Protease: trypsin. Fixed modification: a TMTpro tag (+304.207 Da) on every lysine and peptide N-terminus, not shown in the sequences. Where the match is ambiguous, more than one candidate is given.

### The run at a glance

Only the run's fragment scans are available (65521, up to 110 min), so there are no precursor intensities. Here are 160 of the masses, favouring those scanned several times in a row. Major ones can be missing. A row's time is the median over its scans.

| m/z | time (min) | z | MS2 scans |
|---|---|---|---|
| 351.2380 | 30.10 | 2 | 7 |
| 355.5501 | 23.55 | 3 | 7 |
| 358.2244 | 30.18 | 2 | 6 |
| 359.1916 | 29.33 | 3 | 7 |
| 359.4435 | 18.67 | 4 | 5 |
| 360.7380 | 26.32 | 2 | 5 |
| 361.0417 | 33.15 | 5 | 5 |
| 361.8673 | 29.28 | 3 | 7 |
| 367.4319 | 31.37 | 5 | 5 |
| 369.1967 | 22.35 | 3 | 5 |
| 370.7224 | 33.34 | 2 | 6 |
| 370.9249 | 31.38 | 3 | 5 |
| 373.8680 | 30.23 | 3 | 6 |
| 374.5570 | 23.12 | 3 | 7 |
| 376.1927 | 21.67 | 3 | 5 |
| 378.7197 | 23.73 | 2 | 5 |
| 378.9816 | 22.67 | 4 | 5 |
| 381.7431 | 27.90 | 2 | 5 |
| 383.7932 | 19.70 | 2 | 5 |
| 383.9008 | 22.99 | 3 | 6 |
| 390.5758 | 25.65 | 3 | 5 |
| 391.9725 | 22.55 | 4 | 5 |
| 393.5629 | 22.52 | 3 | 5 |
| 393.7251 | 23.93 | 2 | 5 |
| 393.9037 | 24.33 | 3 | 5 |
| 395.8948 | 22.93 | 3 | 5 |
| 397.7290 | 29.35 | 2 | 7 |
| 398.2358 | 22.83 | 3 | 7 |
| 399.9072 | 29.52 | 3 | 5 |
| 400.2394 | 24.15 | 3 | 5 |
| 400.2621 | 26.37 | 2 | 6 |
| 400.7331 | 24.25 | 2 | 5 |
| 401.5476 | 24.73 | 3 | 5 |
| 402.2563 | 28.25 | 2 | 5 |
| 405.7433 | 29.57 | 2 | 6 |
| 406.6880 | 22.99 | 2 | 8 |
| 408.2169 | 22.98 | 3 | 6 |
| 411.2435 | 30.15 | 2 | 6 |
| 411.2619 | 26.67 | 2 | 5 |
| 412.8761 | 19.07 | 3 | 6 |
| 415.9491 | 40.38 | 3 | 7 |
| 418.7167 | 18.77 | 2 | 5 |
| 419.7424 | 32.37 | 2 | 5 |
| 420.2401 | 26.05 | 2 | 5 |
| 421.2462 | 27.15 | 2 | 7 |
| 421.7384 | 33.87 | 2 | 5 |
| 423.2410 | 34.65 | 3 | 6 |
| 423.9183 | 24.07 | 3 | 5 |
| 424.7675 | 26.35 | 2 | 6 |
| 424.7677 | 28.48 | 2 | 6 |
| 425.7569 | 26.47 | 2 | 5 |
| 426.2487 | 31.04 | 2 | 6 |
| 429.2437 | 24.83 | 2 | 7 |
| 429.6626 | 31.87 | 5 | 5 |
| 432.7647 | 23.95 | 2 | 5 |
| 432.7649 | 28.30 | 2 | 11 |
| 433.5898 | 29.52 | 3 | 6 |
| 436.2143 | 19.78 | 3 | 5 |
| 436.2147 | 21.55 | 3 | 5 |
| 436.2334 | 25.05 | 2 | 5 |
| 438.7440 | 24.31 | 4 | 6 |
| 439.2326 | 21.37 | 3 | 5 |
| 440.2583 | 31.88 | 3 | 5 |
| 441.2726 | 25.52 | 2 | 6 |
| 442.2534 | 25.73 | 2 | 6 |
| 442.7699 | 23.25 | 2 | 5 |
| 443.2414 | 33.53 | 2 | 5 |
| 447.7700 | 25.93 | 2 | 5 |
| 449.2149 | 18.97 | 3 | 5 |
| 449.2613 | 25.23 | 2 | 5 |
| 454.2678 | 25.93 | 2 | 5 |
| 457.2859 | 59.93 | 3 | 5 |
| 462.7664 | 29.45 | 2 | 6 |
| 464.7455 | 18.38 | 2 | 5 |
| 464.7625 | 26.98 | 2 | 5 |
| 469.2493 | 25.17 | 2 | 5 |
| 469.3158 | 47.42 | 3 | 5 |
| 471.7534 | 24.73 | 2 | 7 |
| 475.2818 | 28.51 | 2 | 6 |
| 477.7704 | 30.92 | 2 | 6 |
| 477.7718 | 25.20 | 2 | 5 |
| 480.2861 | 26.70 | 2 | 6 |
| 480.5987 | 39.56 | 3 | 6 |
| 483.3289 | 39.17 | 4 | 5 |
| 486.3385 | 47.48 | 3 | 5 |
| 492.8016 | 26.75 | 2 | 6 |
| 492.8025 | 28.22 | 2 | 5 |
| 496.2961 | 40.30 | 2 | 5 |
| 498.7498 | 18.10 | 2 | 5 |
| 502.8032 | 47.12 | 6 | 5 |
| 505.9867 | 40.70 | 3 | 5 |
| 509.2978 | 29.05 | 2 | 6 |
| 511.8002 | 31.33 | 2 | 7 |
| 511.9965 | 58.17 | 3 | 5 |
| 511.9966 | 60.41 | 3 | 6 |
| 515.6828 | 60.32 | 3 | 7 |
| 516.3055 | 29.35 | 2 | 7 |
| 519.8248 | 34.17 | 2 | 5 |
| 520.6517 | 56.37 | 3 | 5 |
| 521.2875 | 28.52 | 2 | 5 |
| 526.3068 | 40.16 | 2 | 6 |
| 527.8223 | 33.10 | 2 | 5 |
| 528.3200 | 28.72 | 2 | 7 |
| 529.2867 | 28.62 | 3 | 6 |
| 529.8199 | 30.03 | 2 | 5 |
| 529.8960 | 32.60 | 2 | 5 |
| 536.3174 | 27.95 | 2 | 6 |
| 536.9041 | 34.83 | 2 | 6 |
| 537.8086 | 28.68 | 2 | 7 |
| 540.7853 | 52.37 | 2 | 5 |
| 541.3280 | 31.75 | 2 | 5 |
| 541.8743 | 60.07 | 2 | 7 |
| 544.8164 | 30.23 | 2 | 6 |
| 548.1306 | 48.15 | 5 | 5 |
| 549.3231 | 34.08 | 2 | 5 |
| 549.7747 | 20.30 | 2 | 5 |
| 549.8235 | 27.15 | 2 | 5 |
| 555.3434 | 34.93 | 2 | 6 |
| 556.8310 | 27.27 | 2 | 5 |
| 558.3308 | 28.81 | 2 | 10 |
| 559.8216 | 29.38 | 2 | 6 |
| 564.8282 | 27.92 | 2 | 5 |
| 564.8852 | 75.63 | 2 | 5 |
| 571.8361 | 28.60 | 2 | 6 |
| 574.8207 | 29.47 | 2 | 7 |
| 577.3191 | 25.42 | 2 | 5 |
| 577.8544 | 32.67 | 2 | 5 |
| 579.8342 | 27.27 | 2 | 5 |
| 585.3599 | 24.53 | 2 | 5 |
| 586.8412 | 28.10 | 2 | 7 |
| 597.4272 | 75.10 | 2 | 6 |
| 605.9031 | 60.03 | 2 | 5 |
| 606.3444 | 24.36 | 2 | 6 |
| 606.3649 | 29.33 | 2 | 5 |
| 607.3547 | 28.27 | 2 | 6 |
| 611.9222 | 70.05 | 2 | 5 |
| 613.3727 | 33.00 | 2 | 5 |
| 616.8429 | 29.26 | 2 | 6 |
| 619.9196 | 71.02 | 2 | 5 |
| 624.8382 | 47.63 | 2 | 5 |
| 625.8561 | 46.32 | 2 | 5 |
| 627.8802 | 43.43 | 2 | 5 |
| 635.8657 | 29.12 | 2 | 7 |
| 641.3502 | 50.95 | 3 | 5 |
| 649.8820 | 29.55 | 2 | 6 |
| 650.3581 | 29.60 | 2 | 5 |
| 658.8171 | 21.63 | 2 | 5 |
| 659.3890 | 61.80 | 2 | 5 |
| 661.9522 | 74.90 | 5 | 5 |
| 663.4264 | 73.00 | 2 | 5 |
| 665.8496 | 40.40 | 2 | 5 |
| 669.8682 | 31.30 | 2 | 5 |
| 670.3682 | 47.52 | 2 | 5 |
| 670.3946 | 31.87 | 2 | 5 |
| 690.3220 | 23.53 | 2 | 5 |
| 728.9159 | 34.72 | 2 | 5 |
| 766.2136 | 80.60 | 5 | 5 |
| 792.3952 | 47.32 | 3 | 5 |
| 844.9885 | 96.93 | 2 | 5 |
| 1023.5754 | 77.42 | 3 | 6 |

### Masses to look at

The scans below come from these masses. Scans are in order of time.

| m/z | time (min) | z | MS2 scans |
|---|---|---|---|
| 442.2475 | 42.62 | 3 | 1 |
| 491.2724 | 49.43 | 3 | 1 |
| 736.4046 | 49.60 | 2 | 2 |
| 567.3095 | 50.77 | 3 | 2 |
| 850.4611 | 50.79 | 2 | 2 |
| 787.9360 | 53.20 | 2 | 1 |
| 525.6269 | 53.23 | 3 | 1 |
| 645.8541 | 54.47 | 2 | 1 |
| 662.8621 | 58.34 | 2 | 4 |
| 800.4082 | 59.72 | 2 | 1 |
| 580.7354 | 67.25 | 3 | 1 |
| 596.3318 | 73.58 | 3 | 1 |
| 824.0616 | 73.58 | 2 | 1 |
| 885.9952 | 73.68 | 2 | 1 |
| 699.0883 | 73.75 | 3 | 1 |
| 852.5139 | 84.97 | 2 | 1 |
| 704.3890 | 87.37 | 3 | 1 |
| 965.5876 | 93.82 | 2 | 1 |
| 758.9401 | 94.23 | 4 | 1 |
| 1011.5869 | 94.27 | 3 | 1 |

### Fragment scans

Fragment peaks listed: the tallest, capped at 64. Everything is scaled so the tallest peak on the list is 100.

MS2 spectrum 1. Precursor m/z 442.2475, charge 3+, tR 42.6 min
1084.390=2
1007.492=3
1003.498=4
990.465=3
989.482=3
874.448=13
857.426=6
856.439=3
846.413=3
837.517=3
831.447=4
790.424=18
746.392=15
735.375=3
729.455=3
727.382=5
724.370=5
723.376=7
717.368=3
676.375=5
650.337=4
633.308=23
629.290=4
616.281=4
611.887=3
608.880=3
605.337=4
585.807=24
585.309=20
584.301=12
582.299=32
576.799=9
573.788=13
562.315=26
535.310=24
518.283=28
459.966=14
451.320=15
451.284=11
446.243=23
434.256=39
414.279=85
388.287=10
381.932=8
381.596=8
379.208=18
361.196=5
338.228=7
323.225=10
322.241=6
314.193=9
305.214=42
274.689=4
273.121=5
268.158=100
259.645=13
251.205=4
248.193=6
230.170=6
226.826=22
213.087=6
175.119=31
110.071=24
Interpreted peaks:
m/z 175.119: y1 +R
m/z 535.310: y4 +GFR
m/z 268.158: y4^2
m/z 650.337: y5 +D
m/z 446.243: y7^2 +QL
m/z 434.256: b1 +E
m/z 562.315: b2 +Q
m/z 790.424: b4 +LD
m/z 314.193: y2-NH3
m/z 518.283: y4-NH3
m/z 259.645: y4-NH3^2
m/z 633.308: y5-NH3
m/z 746.392: y6-NH3
m/z 874.448: y7-NH3
m/z 361.196: internal GFR
m/z 305.214: cleaved tag
Proposed peptide: EQLDGFRR (98%)

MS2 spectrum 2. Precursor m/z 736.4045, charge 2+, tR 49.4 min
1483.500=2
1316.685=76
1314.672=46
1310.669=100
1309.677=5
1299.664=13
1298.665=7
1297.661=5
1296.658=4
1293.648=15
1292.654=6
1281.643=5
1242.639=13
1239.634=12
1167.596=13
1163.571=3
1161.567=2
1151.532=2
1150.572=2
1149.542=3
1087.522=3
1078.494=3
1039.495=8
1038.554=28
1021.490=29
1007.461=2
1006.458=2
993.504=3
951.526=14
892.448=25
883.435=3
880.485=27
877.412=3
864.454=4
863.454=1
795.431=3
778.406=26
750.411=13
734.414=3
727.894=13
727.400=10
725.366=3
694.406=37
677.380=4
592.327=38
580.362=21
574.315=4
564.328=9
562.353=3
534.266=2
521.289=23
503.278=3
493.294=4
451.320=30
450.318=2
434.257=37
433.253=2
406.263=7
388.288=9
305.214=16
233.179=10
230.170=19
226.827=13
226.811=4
Interpreted peaks:
m/z 451.320: y1 +K
m/z 580.362: y2 +E
m/z 694.406: y3 +N
m/z 880.485: y4 +W
m/z 951.526: y5 +A
m/z 1038.554: y6 +S
m/z 434.257: b1 +E
m/z 521.289: b2 +S
m/z 592.327: b3 +A
m/z 778.406: b4 +W
m/z 892.448: b5 +N
m/z 1021.490: b6 +E
m/z 562.353: y2-H2O
m/z 677.380: y3-NH3
m/z 863.454: y4-NH3
m/z 503.278: b2-H2O
m/z 574.315: b3-H2O
m/z 406.263: a1
m/z 493.294: a2
m/z 564.328: a3
m/z 750.411: a4
m/z 864.454: a5
m/z 727.400: p-H2O^2
m/z 727.894: p-NH3^2
m/z 305.214: cleaved tag
Proposed peptide: ESAWNEK (99%)

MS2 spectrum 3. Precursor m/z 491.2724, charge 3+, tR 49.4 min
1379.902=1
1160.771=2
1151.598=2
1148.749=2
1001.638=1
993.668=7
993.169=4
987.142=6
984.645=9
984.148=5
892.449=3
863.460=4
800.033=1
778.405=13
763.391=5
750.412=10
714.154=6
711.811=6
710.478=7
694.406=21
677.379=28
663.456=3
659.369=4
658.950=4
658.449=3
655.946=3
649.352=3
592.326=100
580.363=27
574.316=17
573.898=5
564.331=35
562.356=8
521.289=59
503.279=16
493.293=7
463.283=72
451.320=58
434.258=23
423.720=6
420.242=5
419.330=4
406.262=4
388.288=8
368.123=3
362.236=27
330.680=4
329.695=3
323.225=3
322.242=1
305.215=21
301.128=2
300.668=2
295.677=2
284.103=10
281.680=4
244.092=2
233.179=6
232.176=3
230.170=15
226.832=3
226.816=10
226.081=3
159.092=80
The same neutral mass as scan 2, at another charge and at about the same time. The peaks in common include scan 2's b1, b2, b3, b4, b5, y1, y2 and y3.
Interpreted peaks:
m/z 451.320: y1 +K
m/z 580.363: y2 +E
m/z 694.406: y3 +N
m/z 434.258: b1 +E
m/z 521.289: b2 +S
m/z 592.326: b3 +A
m/z 778.405: b4 +W
m/z 892.449: b5 +N
m/z 562.356: y2-H2O
m/z 281.680: y2-H2O^2
m/z 677.379: y3-NH3
m/z 863.460: y4-NH3
m/z 503.279: b2-H2O
m/z 574.316: b3-H2O
m/z 406.262: a1
m/z 493.293: a2
m/z 564.331: a3
m/z 750.412: a4
m/z 226.081: internal NE-H2O
m/z 244.092: internal NE
m/z 301.128: internal WN
m/z 159.092: Imm-W
m/z 305.215: cleaved tag
Proposed peptide: ESAWNEK (99%)

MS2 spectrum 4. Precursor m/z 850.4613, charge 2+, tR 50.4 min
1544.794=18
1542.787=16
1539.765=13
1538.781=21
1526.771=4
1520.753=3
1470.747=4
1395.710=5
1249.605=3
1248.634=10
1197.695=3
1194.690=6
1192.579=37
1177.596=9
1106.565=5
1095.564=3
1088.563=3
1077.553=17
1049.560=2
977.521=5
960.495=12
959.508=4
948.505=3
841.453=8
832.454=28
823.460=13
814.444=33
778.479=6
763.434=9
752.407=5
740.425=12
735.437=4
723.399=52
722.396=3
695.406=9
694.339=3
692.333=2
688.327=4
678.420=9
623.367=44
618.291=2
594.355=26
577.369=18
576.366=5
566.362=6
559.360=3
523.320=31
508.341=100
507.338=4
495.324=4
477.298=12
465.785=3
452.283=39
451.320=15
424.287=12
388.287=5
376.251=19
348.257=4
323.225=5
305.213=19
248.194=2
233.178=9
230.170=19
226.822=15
Interpreted peaks:
m/z 451.320: y1 +K
m/z 508.341: y2 +G
m/z 623.367: y3 +N[Deamidated]
m/z 752.407: y4 +E
m/z 977.521: y6 +QP
m/z 1106.565: y7 +E
m/z 1177.596: y8 +A
m/z 1248.634: y9 +A
m/z 452.283: b1 +F
m/z 523.320: b2 +A
m/z 594.355: b3 +A
m/z 723.399: b4 +E
m/z 948.505: b6 +QP
m/z 1077.553: b7 +E
m/z 1192.579: b8 +N[Deamidated]
m/z 1249.605: b9 +G
m/z 959.508: y6-H2O
m/z 960.495: y6-NH3
m/z 1088.563: y7-H2O
m/z 424.287: a1
m/z 495.324: a2
m/z 566.362: a3
m/z 695.406: a4
m/z 1049.560: a7
m/z 841.453: p-H2O^2
m/z 305.213: cleaved tag
Proposed peptide: FAAEQPEN[Deamidated]GK (99%)

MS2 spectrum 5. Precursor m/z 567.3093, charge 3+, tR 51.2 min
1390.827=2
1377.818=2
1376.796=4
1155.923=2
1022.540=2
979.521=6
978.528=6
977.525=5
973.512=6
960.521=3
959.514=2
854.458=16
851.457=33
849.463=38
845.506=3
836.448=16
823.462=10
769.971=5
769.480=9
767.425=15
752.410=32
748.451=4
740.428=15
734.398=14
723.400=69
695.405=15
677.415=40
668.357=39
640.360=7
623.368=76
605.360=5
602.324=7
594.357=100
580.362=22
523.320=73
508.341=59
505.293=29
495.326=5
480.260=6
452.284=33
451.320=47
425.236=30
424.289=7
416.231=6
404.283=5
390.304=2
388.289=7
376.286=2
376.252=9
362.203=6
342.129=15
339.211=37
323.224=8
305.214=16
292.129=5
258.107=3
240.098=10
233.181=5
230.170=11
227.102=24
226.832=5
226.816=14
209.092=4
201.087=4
The same neutral mass as scan 4, at another charge. Recurring here: that scan's b2, b3, b4, y1, y2, y3, y4 and y6.
Interpreted peaks:
m/z 451.320: y1 +K
m/z 508.341: y2 +G
m/z 623.368: y3 +N[Deamidated]
m/z 752.410: y4 +E
m/z 849.463: y5 +P
m/z 425.236: y5^2
m/z 977.525: y6 +Q
m/z 452.284: b1 +F
m/z 523.320: b2 +A
m/z 594.357: b3 +A
m/z 723.400: b4 +E
m/z 851.457: b5 +Q
m/z 605.360: y3-H2O
m/z 734.398: y4-H2O
m/z 416.231: y5-H2O^2
m/z 959.514: y6-H2O
m/z 480.260: y6-H2O^2
m/z 424.289: a1
m/z 495.326: a2
m/z 695.405: a4
m/z 823.462: a5
m/z 201.087: internal AE
m/z 209.092: internal PE-H2O
m/z 227.102: internal PE
m/z 240.098: internal EQ-H2O
m/z 258.107: internal EQ
m/z 342.129: internal PEN[Deamidated]
m/z 305.214: cleaved tag
m/z 978.528: y6+i
Proposed peptide: FAAEQPEN[Deamidated]GK (99%)

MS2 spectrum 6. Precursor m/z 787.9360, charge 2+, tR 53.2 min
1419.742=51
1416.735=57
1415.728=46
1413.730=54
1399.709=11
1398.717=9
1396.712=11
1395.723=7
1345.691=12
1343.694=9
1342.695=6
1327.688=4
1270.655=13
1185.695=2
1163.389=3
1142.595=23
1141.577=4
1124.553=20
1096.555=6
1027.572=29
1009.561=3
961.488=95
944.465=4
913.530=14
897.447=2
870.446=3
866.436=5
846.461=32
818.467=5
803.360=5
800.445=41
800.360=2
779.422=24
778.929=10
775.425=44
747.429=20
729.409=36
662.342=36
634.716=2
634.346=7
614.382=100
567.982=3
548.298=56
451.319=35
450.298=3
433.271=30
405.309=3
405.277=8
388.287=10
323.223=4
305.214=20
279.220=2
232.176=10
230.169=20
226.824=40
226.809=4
Interpreted peaks:
m/z 451.319: y1 +K
m/z 614.382: y2 +Y
m/z 729.409: y3 +D
m/z 800.445: y4 +A
m/z 913.530: y5 +L
m/z 1027.572: y6 +N
m/z 1142.595: y7 +D
m/z 433.271: b1 +Q
m/z 548.298: b2 +D
m/z 662.342: b3 +N
m/z 775.425: b4 +L
m/z 846.461: b5 +A
m/z 961.488: b6 +D
m/z 1124.553: b7 +Y
m/z 1009.561: y6-H2O
m/z 944.465: b6-NH3
m/z 405.277: a1
m/z 634.346: a3
m/z 747.429: a4
m/z 818.467: a5
m/z 1096.555: a7
m/z 778.929: p-H2O^2
m/z 779.422: p-NH3^2
m/z 305.214: cleaved tag
Proposed peptide: QDNLADYK (99%)

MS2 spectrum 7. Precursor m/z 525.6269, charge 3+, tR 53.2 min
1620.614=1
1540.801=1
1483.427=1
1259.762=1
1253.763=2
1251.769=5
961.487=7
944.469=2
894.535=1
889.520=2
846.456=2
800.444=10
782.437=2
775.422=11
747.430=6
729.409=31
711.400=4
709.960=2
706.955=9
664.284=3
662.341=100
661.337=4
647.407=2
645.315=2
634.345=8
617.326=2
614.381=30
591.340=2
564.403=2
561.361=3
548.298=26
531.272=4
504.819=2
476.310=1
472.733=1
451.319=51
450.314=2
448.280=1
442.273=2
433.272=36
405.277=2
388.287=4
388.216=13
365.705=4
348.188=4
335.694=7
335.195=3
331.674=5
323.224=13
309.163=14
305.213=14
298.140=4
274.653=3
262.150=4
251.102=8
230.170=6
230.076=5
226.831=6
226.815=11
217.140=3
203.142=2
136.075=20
Same neutral mass as scan 6, in a different charge state and at about the same time. Shared peaks include scan 6's b3, b4, b5, b6, y1, y2, y3 and y4.
Interpreted peaks:
m/z 451.319: y1 +K
m/z 614.381: y2 +Y
m/z 729.409: y3 +D
m/z 800.444: y4 +A
m/z 433.272: b1 +Q
m/z 548.298: b2 +D
m/z 662.341: b3 +N
m/z 775.422: b4 +L
m/z 846.456: b5 +A
m/z 961.487: b6 +D
m/z 711.400: y3-H2O
m/z 782.437: y4-H2O
m/z 531.272: b2-NH3
m/z 645.315: b3-NH3
m/z 944.469: b6-NH3
m/z 405.277: a1
m/z 634.345: a3
m/z 747.430: a4
m/z 230.076: internal DN
m/z 136.075: Imm-Y
m/z 305.213: cleaved tag
Proposed peptide: QDNLADYK (99%)

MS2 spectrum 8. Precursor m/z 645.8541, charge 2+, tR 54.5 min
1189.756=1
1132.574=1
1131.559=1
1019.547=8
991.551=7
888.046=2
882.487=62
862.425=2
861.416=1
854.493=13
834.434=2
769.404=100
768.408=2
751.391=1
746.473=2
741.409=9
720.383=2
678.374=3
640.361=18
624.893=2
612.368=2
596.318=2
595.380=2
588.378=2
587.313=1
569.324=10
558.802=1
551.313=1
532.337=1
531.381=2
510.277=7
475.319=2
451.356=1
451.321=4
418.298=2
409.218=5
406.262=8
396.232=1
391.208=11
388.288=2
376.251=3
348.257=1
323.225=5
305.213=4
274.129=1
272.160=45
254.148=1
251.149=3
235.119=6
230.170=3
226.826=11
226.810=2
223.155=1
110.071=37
Interpreted peaks:
m/z 272.160: y3 +PGV
m/z 409.218: y4 +H
m/z 406.262: b1 +T
m/z 569.324: b2 +Y
m/z 640.361: b3 +A
m/z 769.404: b4 +E
m/z 882.487: b5 +I
m/z 1019.547: b6 +H
m/z 510.277: b6^2
m/z 558.802: b7^2 +P
m/z 587.313: b8^2 +G
m/z 254.148: y3-H2O
m/z 391.208: y4-H2O
m/z 551.313: b2-H2O
m/z 751.391: b4-H2O
m/z 612.368: a3
m/z 741.409: a4
m/z 854.493: a5
m/z 991.551: a6
m/z 223.155: internal IH-CO
m/z 235.119: internal HP
m/z 251.149: internal IH
m/z 110.071: Imm-H
m/z 305.213: cleaved tag
Proposed peptide: TYAEIHPGV (99%)

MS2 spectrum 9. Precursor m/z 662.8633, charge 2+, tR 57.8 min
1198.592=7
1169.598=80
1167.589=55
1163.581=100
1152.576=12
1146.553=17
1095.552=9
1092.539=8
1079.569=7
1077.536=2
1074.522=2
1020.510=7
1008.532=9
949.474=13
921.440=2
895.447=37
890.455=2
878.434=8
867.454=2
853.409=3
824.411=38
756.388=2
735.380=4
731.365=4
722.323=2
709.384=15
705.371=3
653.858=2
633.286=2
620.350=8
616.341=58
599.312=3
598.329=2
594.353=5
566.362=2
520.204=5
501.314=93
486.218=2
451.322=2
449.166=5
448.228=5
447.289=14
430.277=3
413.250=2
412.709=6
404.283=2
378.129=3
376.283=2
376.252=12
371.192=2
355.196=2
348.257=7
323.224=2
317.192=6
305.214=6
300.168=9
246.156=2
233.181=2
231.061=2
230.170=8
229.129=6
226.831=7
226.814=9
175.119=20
Interpreted peaks:
m/z 175.119: y1 +R
m/z 246.156: y2 +A
m/z 317.192: y3 +A
m/z 430.277: y4 +I
m/z 501.314: y5 +A
m/z 616.341: y6 +D
m/z 731.365: y7 +D
m/z 878.434: y8 +F
m/z 949.474: y9 +A
m/z 376.252: b1 +A
m/z 447.289: b2 +A
m/z 594.353: b3 +F
m/z 709.384: b4 +D
m/z 824.411: b5 +D
m/z 895.447: b6 +A
m/z 1008.532: b7 +I
m/z 1079.569: b8 +A
m/z 229.129: y2-NH3
m/z 300.168: y3-NH3
m/z 413.250: y4-NH3
m/z 598.329: y6-H2O
m/z 599.312: y6-NH3
m/z 348.257: a1
m/z 566.362: a3
m/z 867.454: a6
m/z 653.858: p-H2O^2
m/z 231.061: internal DD
m/z 371.192: internal DAIA
m/z 378.129: internal FDD
m/z 449.166: internal AFDD
m/z 305.214: cleaved tag
Proposed peptide: AAFDDAIAAR (99%)

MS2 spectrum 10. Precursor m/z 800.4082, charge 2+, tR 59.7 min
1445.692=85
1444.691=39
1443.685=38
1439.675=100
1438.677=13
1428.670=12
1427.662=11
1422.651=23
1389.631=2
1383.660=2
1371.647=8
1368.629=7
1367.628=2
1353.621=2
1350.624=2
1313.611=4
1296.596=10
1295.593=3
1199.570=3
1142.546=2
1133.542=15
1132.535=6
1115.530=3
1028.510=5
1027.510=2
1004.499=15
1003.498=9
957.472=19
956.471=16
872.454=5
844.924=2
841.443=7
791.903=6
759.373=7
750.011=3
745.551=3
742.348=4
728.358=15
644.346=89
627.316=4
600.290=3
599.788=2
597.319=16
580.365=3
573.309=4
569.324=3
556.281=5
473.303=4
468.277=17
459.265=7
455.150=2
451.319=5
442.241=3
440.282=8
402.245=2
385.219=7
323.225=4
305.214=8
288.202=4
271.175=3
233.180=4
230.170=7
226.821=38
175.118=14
Interpreted peaks:
m/z 175.118: y1 +R
m/z 288.202: y2 +L
m/z 402.245: y3 +N
m/z 459.265: y4 +G
m/z 573.309: y5 +N
m/z 644.346: y6 +A
m/z 759.373: y7 +D
m/z 872.454: y8 +I
m/z 1003.498: y9 +M
m/z 1132.535: y10 +E
m/z 468.277: b1 +Y
m/z 597.319: b2 +E
m/z 728.358: b3 +M
m/z 841.443: b4 +I
m/z 956.471: b5 +D
m/z 1027.510: b6 +A
m/z 271.175: y2-NH3
m/z 385.219: y3-NH3
m/z 442.241: y4-NH3
m/z 556.281: y5-NH3
m/z 627.316: y6-NH3
m/z 742.348: y7-NH3
m/z 1295.593: b9-NH3
m/z 440.282: a1
m/z 569.324: a2
m/z 305.214: cleaved tag
m/z 957.472: b5+i
Proposed peptide: YEMIDANGNLR (99%)

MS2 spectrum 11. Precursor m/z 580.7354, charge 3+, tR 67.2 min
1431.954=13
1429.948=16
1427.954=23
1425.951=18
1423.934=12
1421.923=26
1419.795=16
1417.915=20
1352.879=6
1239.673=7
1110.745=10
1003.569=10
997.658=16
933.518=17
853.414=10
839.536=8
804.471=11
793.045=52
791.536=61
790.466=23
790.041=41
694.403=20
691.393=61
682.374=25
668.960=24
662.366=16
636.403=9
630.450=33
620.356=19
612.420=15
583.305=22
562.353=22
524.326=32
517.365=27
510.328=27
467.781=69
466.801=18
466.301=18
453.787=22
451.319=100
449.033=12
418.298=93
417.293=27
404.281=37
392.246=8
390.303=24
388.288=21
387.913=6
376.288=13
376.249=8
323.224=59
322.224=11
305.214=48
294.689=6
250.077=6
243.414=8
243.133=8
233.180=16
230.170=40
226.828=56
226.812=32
Interpreted peaks:
m/z 451.319: y1 +K
m/z 997.658: y3 +NK
m/z 1110.745: y4 +I
m/z 612.420: y5^2 +L
m/z 668.960: y6^2 +L
m/z 404.281: b1 +V
m/z 517.365: b2 +L
m/z 630.450: b3 +L
m/z 376.288: a1
m/z 305.214: cleaved tag
Proposed peptide: VLLINKK (90%)

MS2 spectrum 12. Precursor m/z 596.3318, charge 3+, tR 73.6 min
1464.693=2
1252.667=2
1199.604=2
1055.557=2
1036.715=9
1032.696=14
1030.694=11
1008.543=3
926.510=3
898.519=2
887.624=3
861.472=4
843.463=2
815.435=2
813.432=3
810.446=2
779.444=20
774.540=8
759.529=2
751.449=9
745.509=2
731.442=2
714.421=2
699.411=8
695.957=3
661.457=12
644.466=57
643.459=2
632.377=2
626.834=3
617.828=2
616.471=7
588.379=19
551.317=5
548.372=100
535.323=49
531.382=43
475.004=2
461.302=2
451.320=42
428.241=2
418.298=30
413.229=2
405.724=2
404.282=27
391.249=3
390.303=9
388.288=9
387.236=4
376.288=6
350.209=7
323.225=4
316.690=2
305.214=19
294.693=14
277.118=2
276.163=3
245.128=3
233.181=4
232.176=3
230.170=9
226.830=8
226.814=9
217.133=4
Interpreted peaks: no assignments
Proposed peptide: no peptide assigned

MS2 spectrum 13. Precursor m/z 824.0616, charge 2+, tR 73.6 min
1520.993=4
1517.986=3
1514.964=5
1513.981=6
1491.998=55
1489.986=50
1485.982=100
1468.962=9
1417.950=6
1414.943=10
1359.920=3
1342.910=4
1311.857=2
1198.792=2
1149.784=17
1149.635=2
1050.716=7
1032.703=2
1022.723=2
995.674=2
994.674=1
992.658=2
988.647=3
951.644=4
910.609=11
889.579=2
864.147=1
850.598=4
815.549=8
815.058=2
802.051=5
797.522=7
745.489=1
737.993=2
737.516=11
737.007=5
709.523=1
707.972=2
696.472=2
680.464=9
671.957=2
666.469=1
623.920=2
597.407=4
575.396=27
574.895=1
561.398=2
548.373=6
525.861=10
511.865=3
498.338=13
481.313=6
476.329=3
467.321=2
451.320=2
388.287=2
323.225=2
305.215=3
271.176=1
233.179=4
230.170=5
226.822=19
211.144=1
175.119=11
Interpreted peaks:
m/z 175.119: y1 +R
m/z 498.338: y4 +PIL
m/z 597.407: y5 +V
m/z 696.472: y6 +V
m/z 797.522: y7 +T
m/z 910.609: y8 +I
m/z 737.516: b1 +K
m/z 850.598: b2 +I
m/z 951.644: b3 +T
m/z 1050.716: b4 +V
m/z 525.861: b4^2
m/z 1149.784: b5 +V
m/z 575.396: b5^2
m/z 623.920: b6^2 +P
m/z 1359.920: b7 +I
m/z 680.464: b7^2
m/z 737.007: b8^2 +L
m/z 271.176: y2-NH3
m/z 481.313: y4-NH3
m/z 1032.703: b4-H2O
m/z 709.523: a1
m/z 1022.723: a4
m/z 815.058: p-H2O^2
m/z 815.549: p-NH3^2
m/z 305.215: cleaved tag
Proposed peptide: KITVVPILR (99%)

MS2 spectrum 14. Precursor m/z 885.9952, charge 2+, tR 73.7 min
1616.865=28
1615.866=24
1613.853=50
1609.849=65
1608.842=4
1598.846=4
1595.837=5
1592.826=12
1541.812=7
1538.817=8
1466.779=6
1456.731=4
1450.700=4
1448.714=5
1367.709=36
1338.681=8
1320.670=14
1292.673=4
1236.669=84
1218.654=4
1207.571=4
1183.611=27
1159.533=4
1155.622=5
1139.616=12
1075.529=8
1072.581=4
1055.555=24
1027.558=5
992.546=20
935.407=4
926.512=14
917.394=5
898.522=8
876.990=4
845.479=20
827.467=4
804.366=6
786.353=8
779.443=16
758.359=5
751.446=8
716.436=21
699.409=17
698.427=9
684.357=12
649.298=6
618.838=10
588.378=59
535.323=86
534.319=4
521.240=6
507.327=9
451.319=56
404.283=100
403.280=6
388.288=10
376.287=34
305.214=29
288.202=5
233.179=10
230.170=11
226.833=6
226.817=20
Interpreted peaks:
m/z 451.319: y1 +K
m/z 588.378: y2 +H
m/z 716.436: y3 +Q
m/z 845.479: y4 +E
m/z 992.546: y5 +F
m/z 1139.616: y6 +F
m/z 1236.669: y7 +P
m/z 618.838: y7^2
m/z 1367.709: y8 +M
m/z 684.357: y8^2
m/z 404.283: b1 +V
m/z 535.323: b2 +M
m/z 779.443: b4 +PF
m/z 926.512: b5 +F
m/z 1055.555: b6 +E
m/z 1183.611: b7 +Q
m/z 1320.670: b8 +H
m/z 698.427: y3-H2O
m/z 699.409: y3-NH3
m/z 827.467: y4-H2O
m/z 1218.654: y7-H2O
m/z 376.287: a1
m/z 507.327: a2
m/z 751.446: a4
m/z 898.522: a5
m/z 1027.558: a6
m/z 1155.622: a7
m/z 1292.673: a8
m/z 876.990: p-H2O^2
m/z 521.240: internal PFFE
m/z 649.298: internal PFFEQ
m/z 786.353: internal PFFEQH
m/z 305.214: cleaved tag
Proposed peptide: VMPFFEQHK (99%)

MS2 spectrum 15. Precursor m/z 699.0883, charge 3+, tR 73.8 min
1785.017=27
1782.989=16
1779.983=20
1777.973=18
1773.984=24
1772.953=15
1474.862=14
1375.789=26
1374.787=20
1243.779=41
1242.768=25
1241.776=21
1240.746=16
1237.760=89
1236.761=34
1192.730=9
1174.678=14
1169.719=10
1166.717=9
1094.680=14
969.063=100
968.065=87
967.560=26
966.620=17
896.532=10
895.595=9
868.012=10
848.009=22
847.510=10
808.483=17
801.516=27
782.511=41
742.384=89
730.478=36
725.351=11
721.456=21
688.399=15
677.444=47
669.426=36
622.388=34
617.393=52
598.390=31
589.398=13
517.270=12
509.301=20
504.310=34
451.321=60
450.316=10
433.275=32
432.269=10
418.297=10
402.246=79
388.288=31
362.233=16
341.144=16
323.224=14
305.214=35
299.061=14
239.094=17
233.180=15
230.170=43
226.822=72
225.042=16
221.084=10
Interpreted peaks:
m/z 402.246: y3 +VQR
m/z 517.270: y4 +D
m/z 742.384: y6 +PQ
m/z 1174.678: y7 +K
m/z 1374.787: y9 +SL
m/z 362.233: b1 +G
m/z 509.301: b2 +F
m/z 622.388: b3 +L
m/z 721.456: b4 +V
m/z 808.483: b5 +S
m/z 677.444: b7^2 +LK
m/z 847.510: b10^2 +PQD
m/z 725.351: y6-NH3
m/z 341.144: internal PQD
m/z 730.478: internal SLKP
m/z 305.214: cleaved tag
m/z 1375.789: y9+i
Proposed peptide: GFLVSLKPQDVQR (99%)

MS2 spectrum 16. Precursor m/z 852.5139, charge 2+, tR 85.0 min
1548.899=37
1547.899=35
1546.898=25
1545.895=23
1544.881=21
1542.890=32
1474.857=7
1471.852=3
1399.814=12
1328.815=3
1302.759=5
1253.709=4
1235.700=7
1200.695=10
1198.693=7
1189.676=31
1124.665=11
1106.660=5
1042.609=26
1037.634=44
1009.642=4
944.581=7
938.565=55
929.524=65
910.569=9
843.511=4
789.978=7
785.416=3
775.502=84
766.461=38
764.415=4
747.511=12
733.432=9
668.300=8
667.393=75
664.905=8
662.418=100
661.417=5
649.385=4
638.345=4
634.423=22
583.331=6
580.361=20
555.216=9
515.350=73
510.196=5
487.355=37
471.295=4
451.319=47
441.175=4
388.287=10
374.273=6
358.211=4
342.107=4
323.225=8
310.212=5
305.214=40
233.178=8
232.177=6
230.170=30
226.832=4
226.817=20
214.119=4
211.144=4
Interpreted peaks:
m/z 451.319: y1 +K
m/z 580.361: y2 +E
m/z 667.393: y3 +S
m/z 766.461: y4 +V
m/z 929.524: y5 +Y
m/z 1042.609: y6 +I
m/z 1189.676: y7 +F
m/z 1302.759: y8 +I
m/z 515.350: b2 +PI
m/z 662.418: b3 +F
m/z 775.502: b4 +I
m/z 938.565: b5 +Y
m/z 1037.634: b6 +V
m/z 1124.665: b7 +S
m/z 1253.709: b8 +E
m/z 649.385: y3-H2O
m/z 1106.660: b7-H2O
m/z 1235.700: b8-H2O
m/z 374.273: a1
m/z 487.355: a2
m/z 634.423: a3
m/z 747.511: a4
m/z 910.569: a5
m/z 1009.642: a6
m/z 843.511: p-H2O^2
m/z 305.214: cleaved tag
Proposed peptide: PIFIYVSEK (99%)

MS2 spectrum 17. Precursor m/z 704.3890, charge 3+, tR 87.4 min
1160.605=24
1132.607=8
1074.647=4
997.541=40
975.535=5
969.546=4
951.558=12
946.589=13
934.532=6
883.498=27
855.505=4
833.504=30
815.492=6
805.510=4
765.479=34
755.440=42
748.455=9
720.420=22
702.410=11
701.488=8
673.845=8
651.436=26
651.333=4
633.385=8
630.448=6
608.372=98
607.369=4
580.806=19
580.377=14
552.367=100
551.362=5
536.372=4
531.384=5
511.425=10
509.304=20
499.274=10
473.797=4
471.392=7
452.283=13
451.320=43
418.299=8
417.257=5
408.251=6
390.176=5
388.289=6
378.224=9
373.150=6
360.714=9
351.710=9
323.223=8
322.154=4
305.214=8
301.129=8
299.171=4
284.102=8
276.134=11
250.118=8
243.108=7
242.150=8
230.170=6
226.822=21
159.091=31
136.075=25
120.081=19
Interpreted peaks:
m/z 451.320: y1 +K
m/z 552.367: y2 +T
m/z 651.436: y3 +V
m/z 765.479: y4 +N
m/z 951.558: y5 +W
m/z 452.283: b1 +F
m/z 509.304: b2 +G
m/z 608.372: b3 +V
m/z 755.440: b4 +F
m/z 883.498: b5 +Q
m/z 997.541: b6 +N
m/z 1160.605: b7 +Y
m/z 748.455: y4-NH3
m/z 934.532: y5-NH3
m/z 580.377: a3
m/z 855.505: a5
m/z 969.546: a6
m/z 1132.607: a7
m/z 243.108: internal QN
m/z 276.134: internal FQ
m/z 301.129: internal WN
m/z 390.176: internal FQN
m/z 120.081: Imm-F
m/z 136.075: Imm-Y
m/z 159.091: Imm-W
m/z 305.214: cleaved tag
Proposed peptide: FGVFQNYWNVTK (99%)

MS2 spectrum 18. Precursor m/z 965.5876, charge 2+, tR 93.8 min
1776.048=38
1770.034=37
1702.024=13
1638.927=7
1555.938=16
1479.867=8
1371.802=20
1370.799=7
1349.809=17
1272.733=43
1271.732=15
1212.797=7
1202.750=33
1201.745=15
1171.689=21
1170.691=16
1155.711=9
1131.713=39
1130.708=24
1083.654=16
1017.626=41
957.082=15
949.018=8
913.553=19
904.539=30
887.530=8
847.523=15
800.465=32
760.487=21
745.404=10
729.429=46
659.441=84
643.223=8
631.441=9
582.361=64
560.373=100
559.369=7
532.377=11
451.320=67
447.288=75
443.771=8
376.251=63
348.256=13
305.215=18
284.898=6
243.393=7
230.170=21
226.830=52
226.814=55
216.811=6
Interpreted peaks:
m/z 451.320: y1 +K
m/z 582.361: y2 +M
m/z 729.429: y3 +F
m/z 800.465: y4 +A
m/z 913.553: y5 +L
m/z 1083.654: y7 +GL
m/z 1170.691: y8 +S
m/z 1271.732: y9 +T
m/z 1370.799: y10 +V
m/z 376.251: b1 +A
m/z 447.288: b2 +A
m/z 560.373: b3 +L
m/z 659.441: b4 +V
m/z 760.487: b5 +T
m/z 847.523: b6 +S
m/z 904.539: b7 +G
m/z 1017.626: b8 +L
m/z 1130.708: b9 +L
m/z 1201.745: b10 +A
m/z 1479.867: b12 +FM
m/z 348.256: a1
m/z 532.377: a3
m/z 957.082: p-NH3^2
m/z 305.215: cleaved tag
m/z 1171.689: y8+i
Proposed peptide: AALVTSGLLAFMK (99%)

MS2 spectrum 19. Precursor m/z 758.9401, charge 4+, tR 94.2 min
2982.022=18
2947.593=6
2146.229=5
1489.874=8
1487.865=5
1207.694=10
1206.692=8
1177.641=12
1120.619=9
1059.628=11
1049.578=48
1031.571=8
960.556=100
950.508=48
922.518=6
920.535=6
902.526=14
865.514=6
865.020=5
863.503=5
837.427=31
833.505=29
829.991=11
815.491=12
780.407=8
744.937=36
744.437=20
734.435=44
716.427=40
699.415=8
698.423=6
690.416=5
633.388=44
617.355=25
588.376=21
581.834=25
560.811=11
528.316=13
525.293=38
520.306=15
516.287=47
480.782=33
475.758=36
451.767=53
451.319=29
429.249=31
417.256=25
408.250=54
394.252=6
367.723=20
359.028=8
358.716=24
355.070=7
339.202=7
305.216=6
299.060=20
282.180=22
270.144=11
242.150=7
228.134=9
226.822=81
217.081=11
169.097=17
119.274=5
Interpreted peaks:
m/z 451.319: y1 +K
m/z 588.376: y2 +H
m/z 863.503: y4 +FQ
m/z 960.556: y5 +P
m/z 480.782: y5^2
m/z 1059.628: y6 +V
m/z 1206.692: y7 +F
m/z 1487.865: y10 +PAL
m/z 744.437: y10^2
m/z 520.306: b3 +SGA
m/z 633.388: b4 +L
m/z 734.435: b5 +T
m/z 833.505: b6 +V
m/z 920.535: b7 +S
m/z 1049.578: b8 +E
m/z 698.423: y3-H2O
m/z 699.415: y3-NH3
m/z 815.491: b6-H2O
m/z 902.526: b7-H2O
m/z 1031.571: b8-H2O
m/z 242.150: internal GAL
m/z 282.180: internal LPA
m/z 339.202: internal AGLP
m/z 429.249: internal PALF
m/z 528.316: internal PALFV
m/z 305.216: cleaved tag
m/z 744.937: y10^2+i
m/z 1207.694: y7+i
Proposed peptide: SGALTVSEIAAAGLPALFVPFQHK (99%)

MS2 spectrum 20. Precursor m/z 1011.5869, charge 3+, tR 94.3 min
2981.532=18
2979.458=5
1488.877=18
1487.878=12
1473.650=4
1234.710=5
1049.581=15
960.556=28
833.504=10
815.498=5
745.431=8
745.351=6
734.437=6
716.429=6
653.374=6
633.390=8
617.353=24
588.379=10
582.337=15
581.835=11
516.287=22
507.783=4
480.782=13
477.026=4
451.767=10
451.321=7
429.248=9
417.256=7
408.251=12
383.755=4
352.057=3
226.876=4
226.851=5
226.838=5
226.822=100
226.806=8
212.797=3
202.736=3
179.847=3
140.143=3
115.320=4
The same neutral mass as scan 19, in a different charge state and at about the same time. Shared peaks include that scan's b5, b6, b8, y1, y2, y5, y5^2 and y10.
Interpreted peaks:
m/z 451.321: y1 +K
m/z 588.379: y2 +H
m/z 716.429: y3 +Q
m/z 960.556: y5 +PF
m/z 480.782: y5^2
m/z 1487.878: y10
m/z 633.390: b4
m/z 734.437: b5 +T
m/z 833.504: b6 +V
m/z 1049.581: b8 +SE
m/z 815.498: b6-H2O
m/z 429.248: internal PALF
m/z 1488.877: y10+i
Proposed peptide: SGALTVSEIAAAGLPALFVPFQHK (90%)

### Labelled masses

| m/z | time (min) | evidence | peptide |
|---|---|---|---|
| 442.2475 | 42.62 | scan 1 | EQLDGFRR |
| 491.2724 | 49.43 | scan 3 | ESAWNEK |
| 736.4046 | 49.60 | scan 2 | ESAWNEK |
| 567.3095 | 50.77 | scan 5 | FAAEQPEN[Deamidated]GK |
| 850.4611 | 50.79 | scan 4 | FAAEQPEN[Deamidated]GK |
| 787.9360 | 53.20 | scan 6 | QDNLADYK |
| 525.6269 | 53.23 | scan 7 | QDNLADYK |
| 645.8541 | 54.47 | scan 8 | TYAEIHPGV |
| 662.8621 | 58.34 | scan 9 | AAFDDAIAAR |
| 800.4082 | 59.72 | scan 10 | YEMIDANGNLR |
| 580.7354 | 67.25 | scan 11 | VLLINKK |
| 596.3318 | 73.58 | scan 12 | no label |
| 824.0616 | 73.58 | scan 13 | KITVVPILR |
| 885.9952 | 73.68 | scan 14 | VMPFFEQHK |
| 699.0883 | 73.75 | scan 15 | GFLVSLKPQDVQR |
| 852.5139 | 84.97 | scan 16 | PIFIYVSEK |
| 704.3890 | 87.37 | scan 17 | FGVFQNYWNVTK |
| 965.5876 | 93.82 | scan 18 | AALVTSGLLAFMK |
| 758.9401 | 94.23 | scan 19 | SGALTVSEIAAAGLPALFVPFQHK |
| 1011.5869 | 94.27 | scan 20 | SGALTVSEIAAAGLPALFVPFQHK |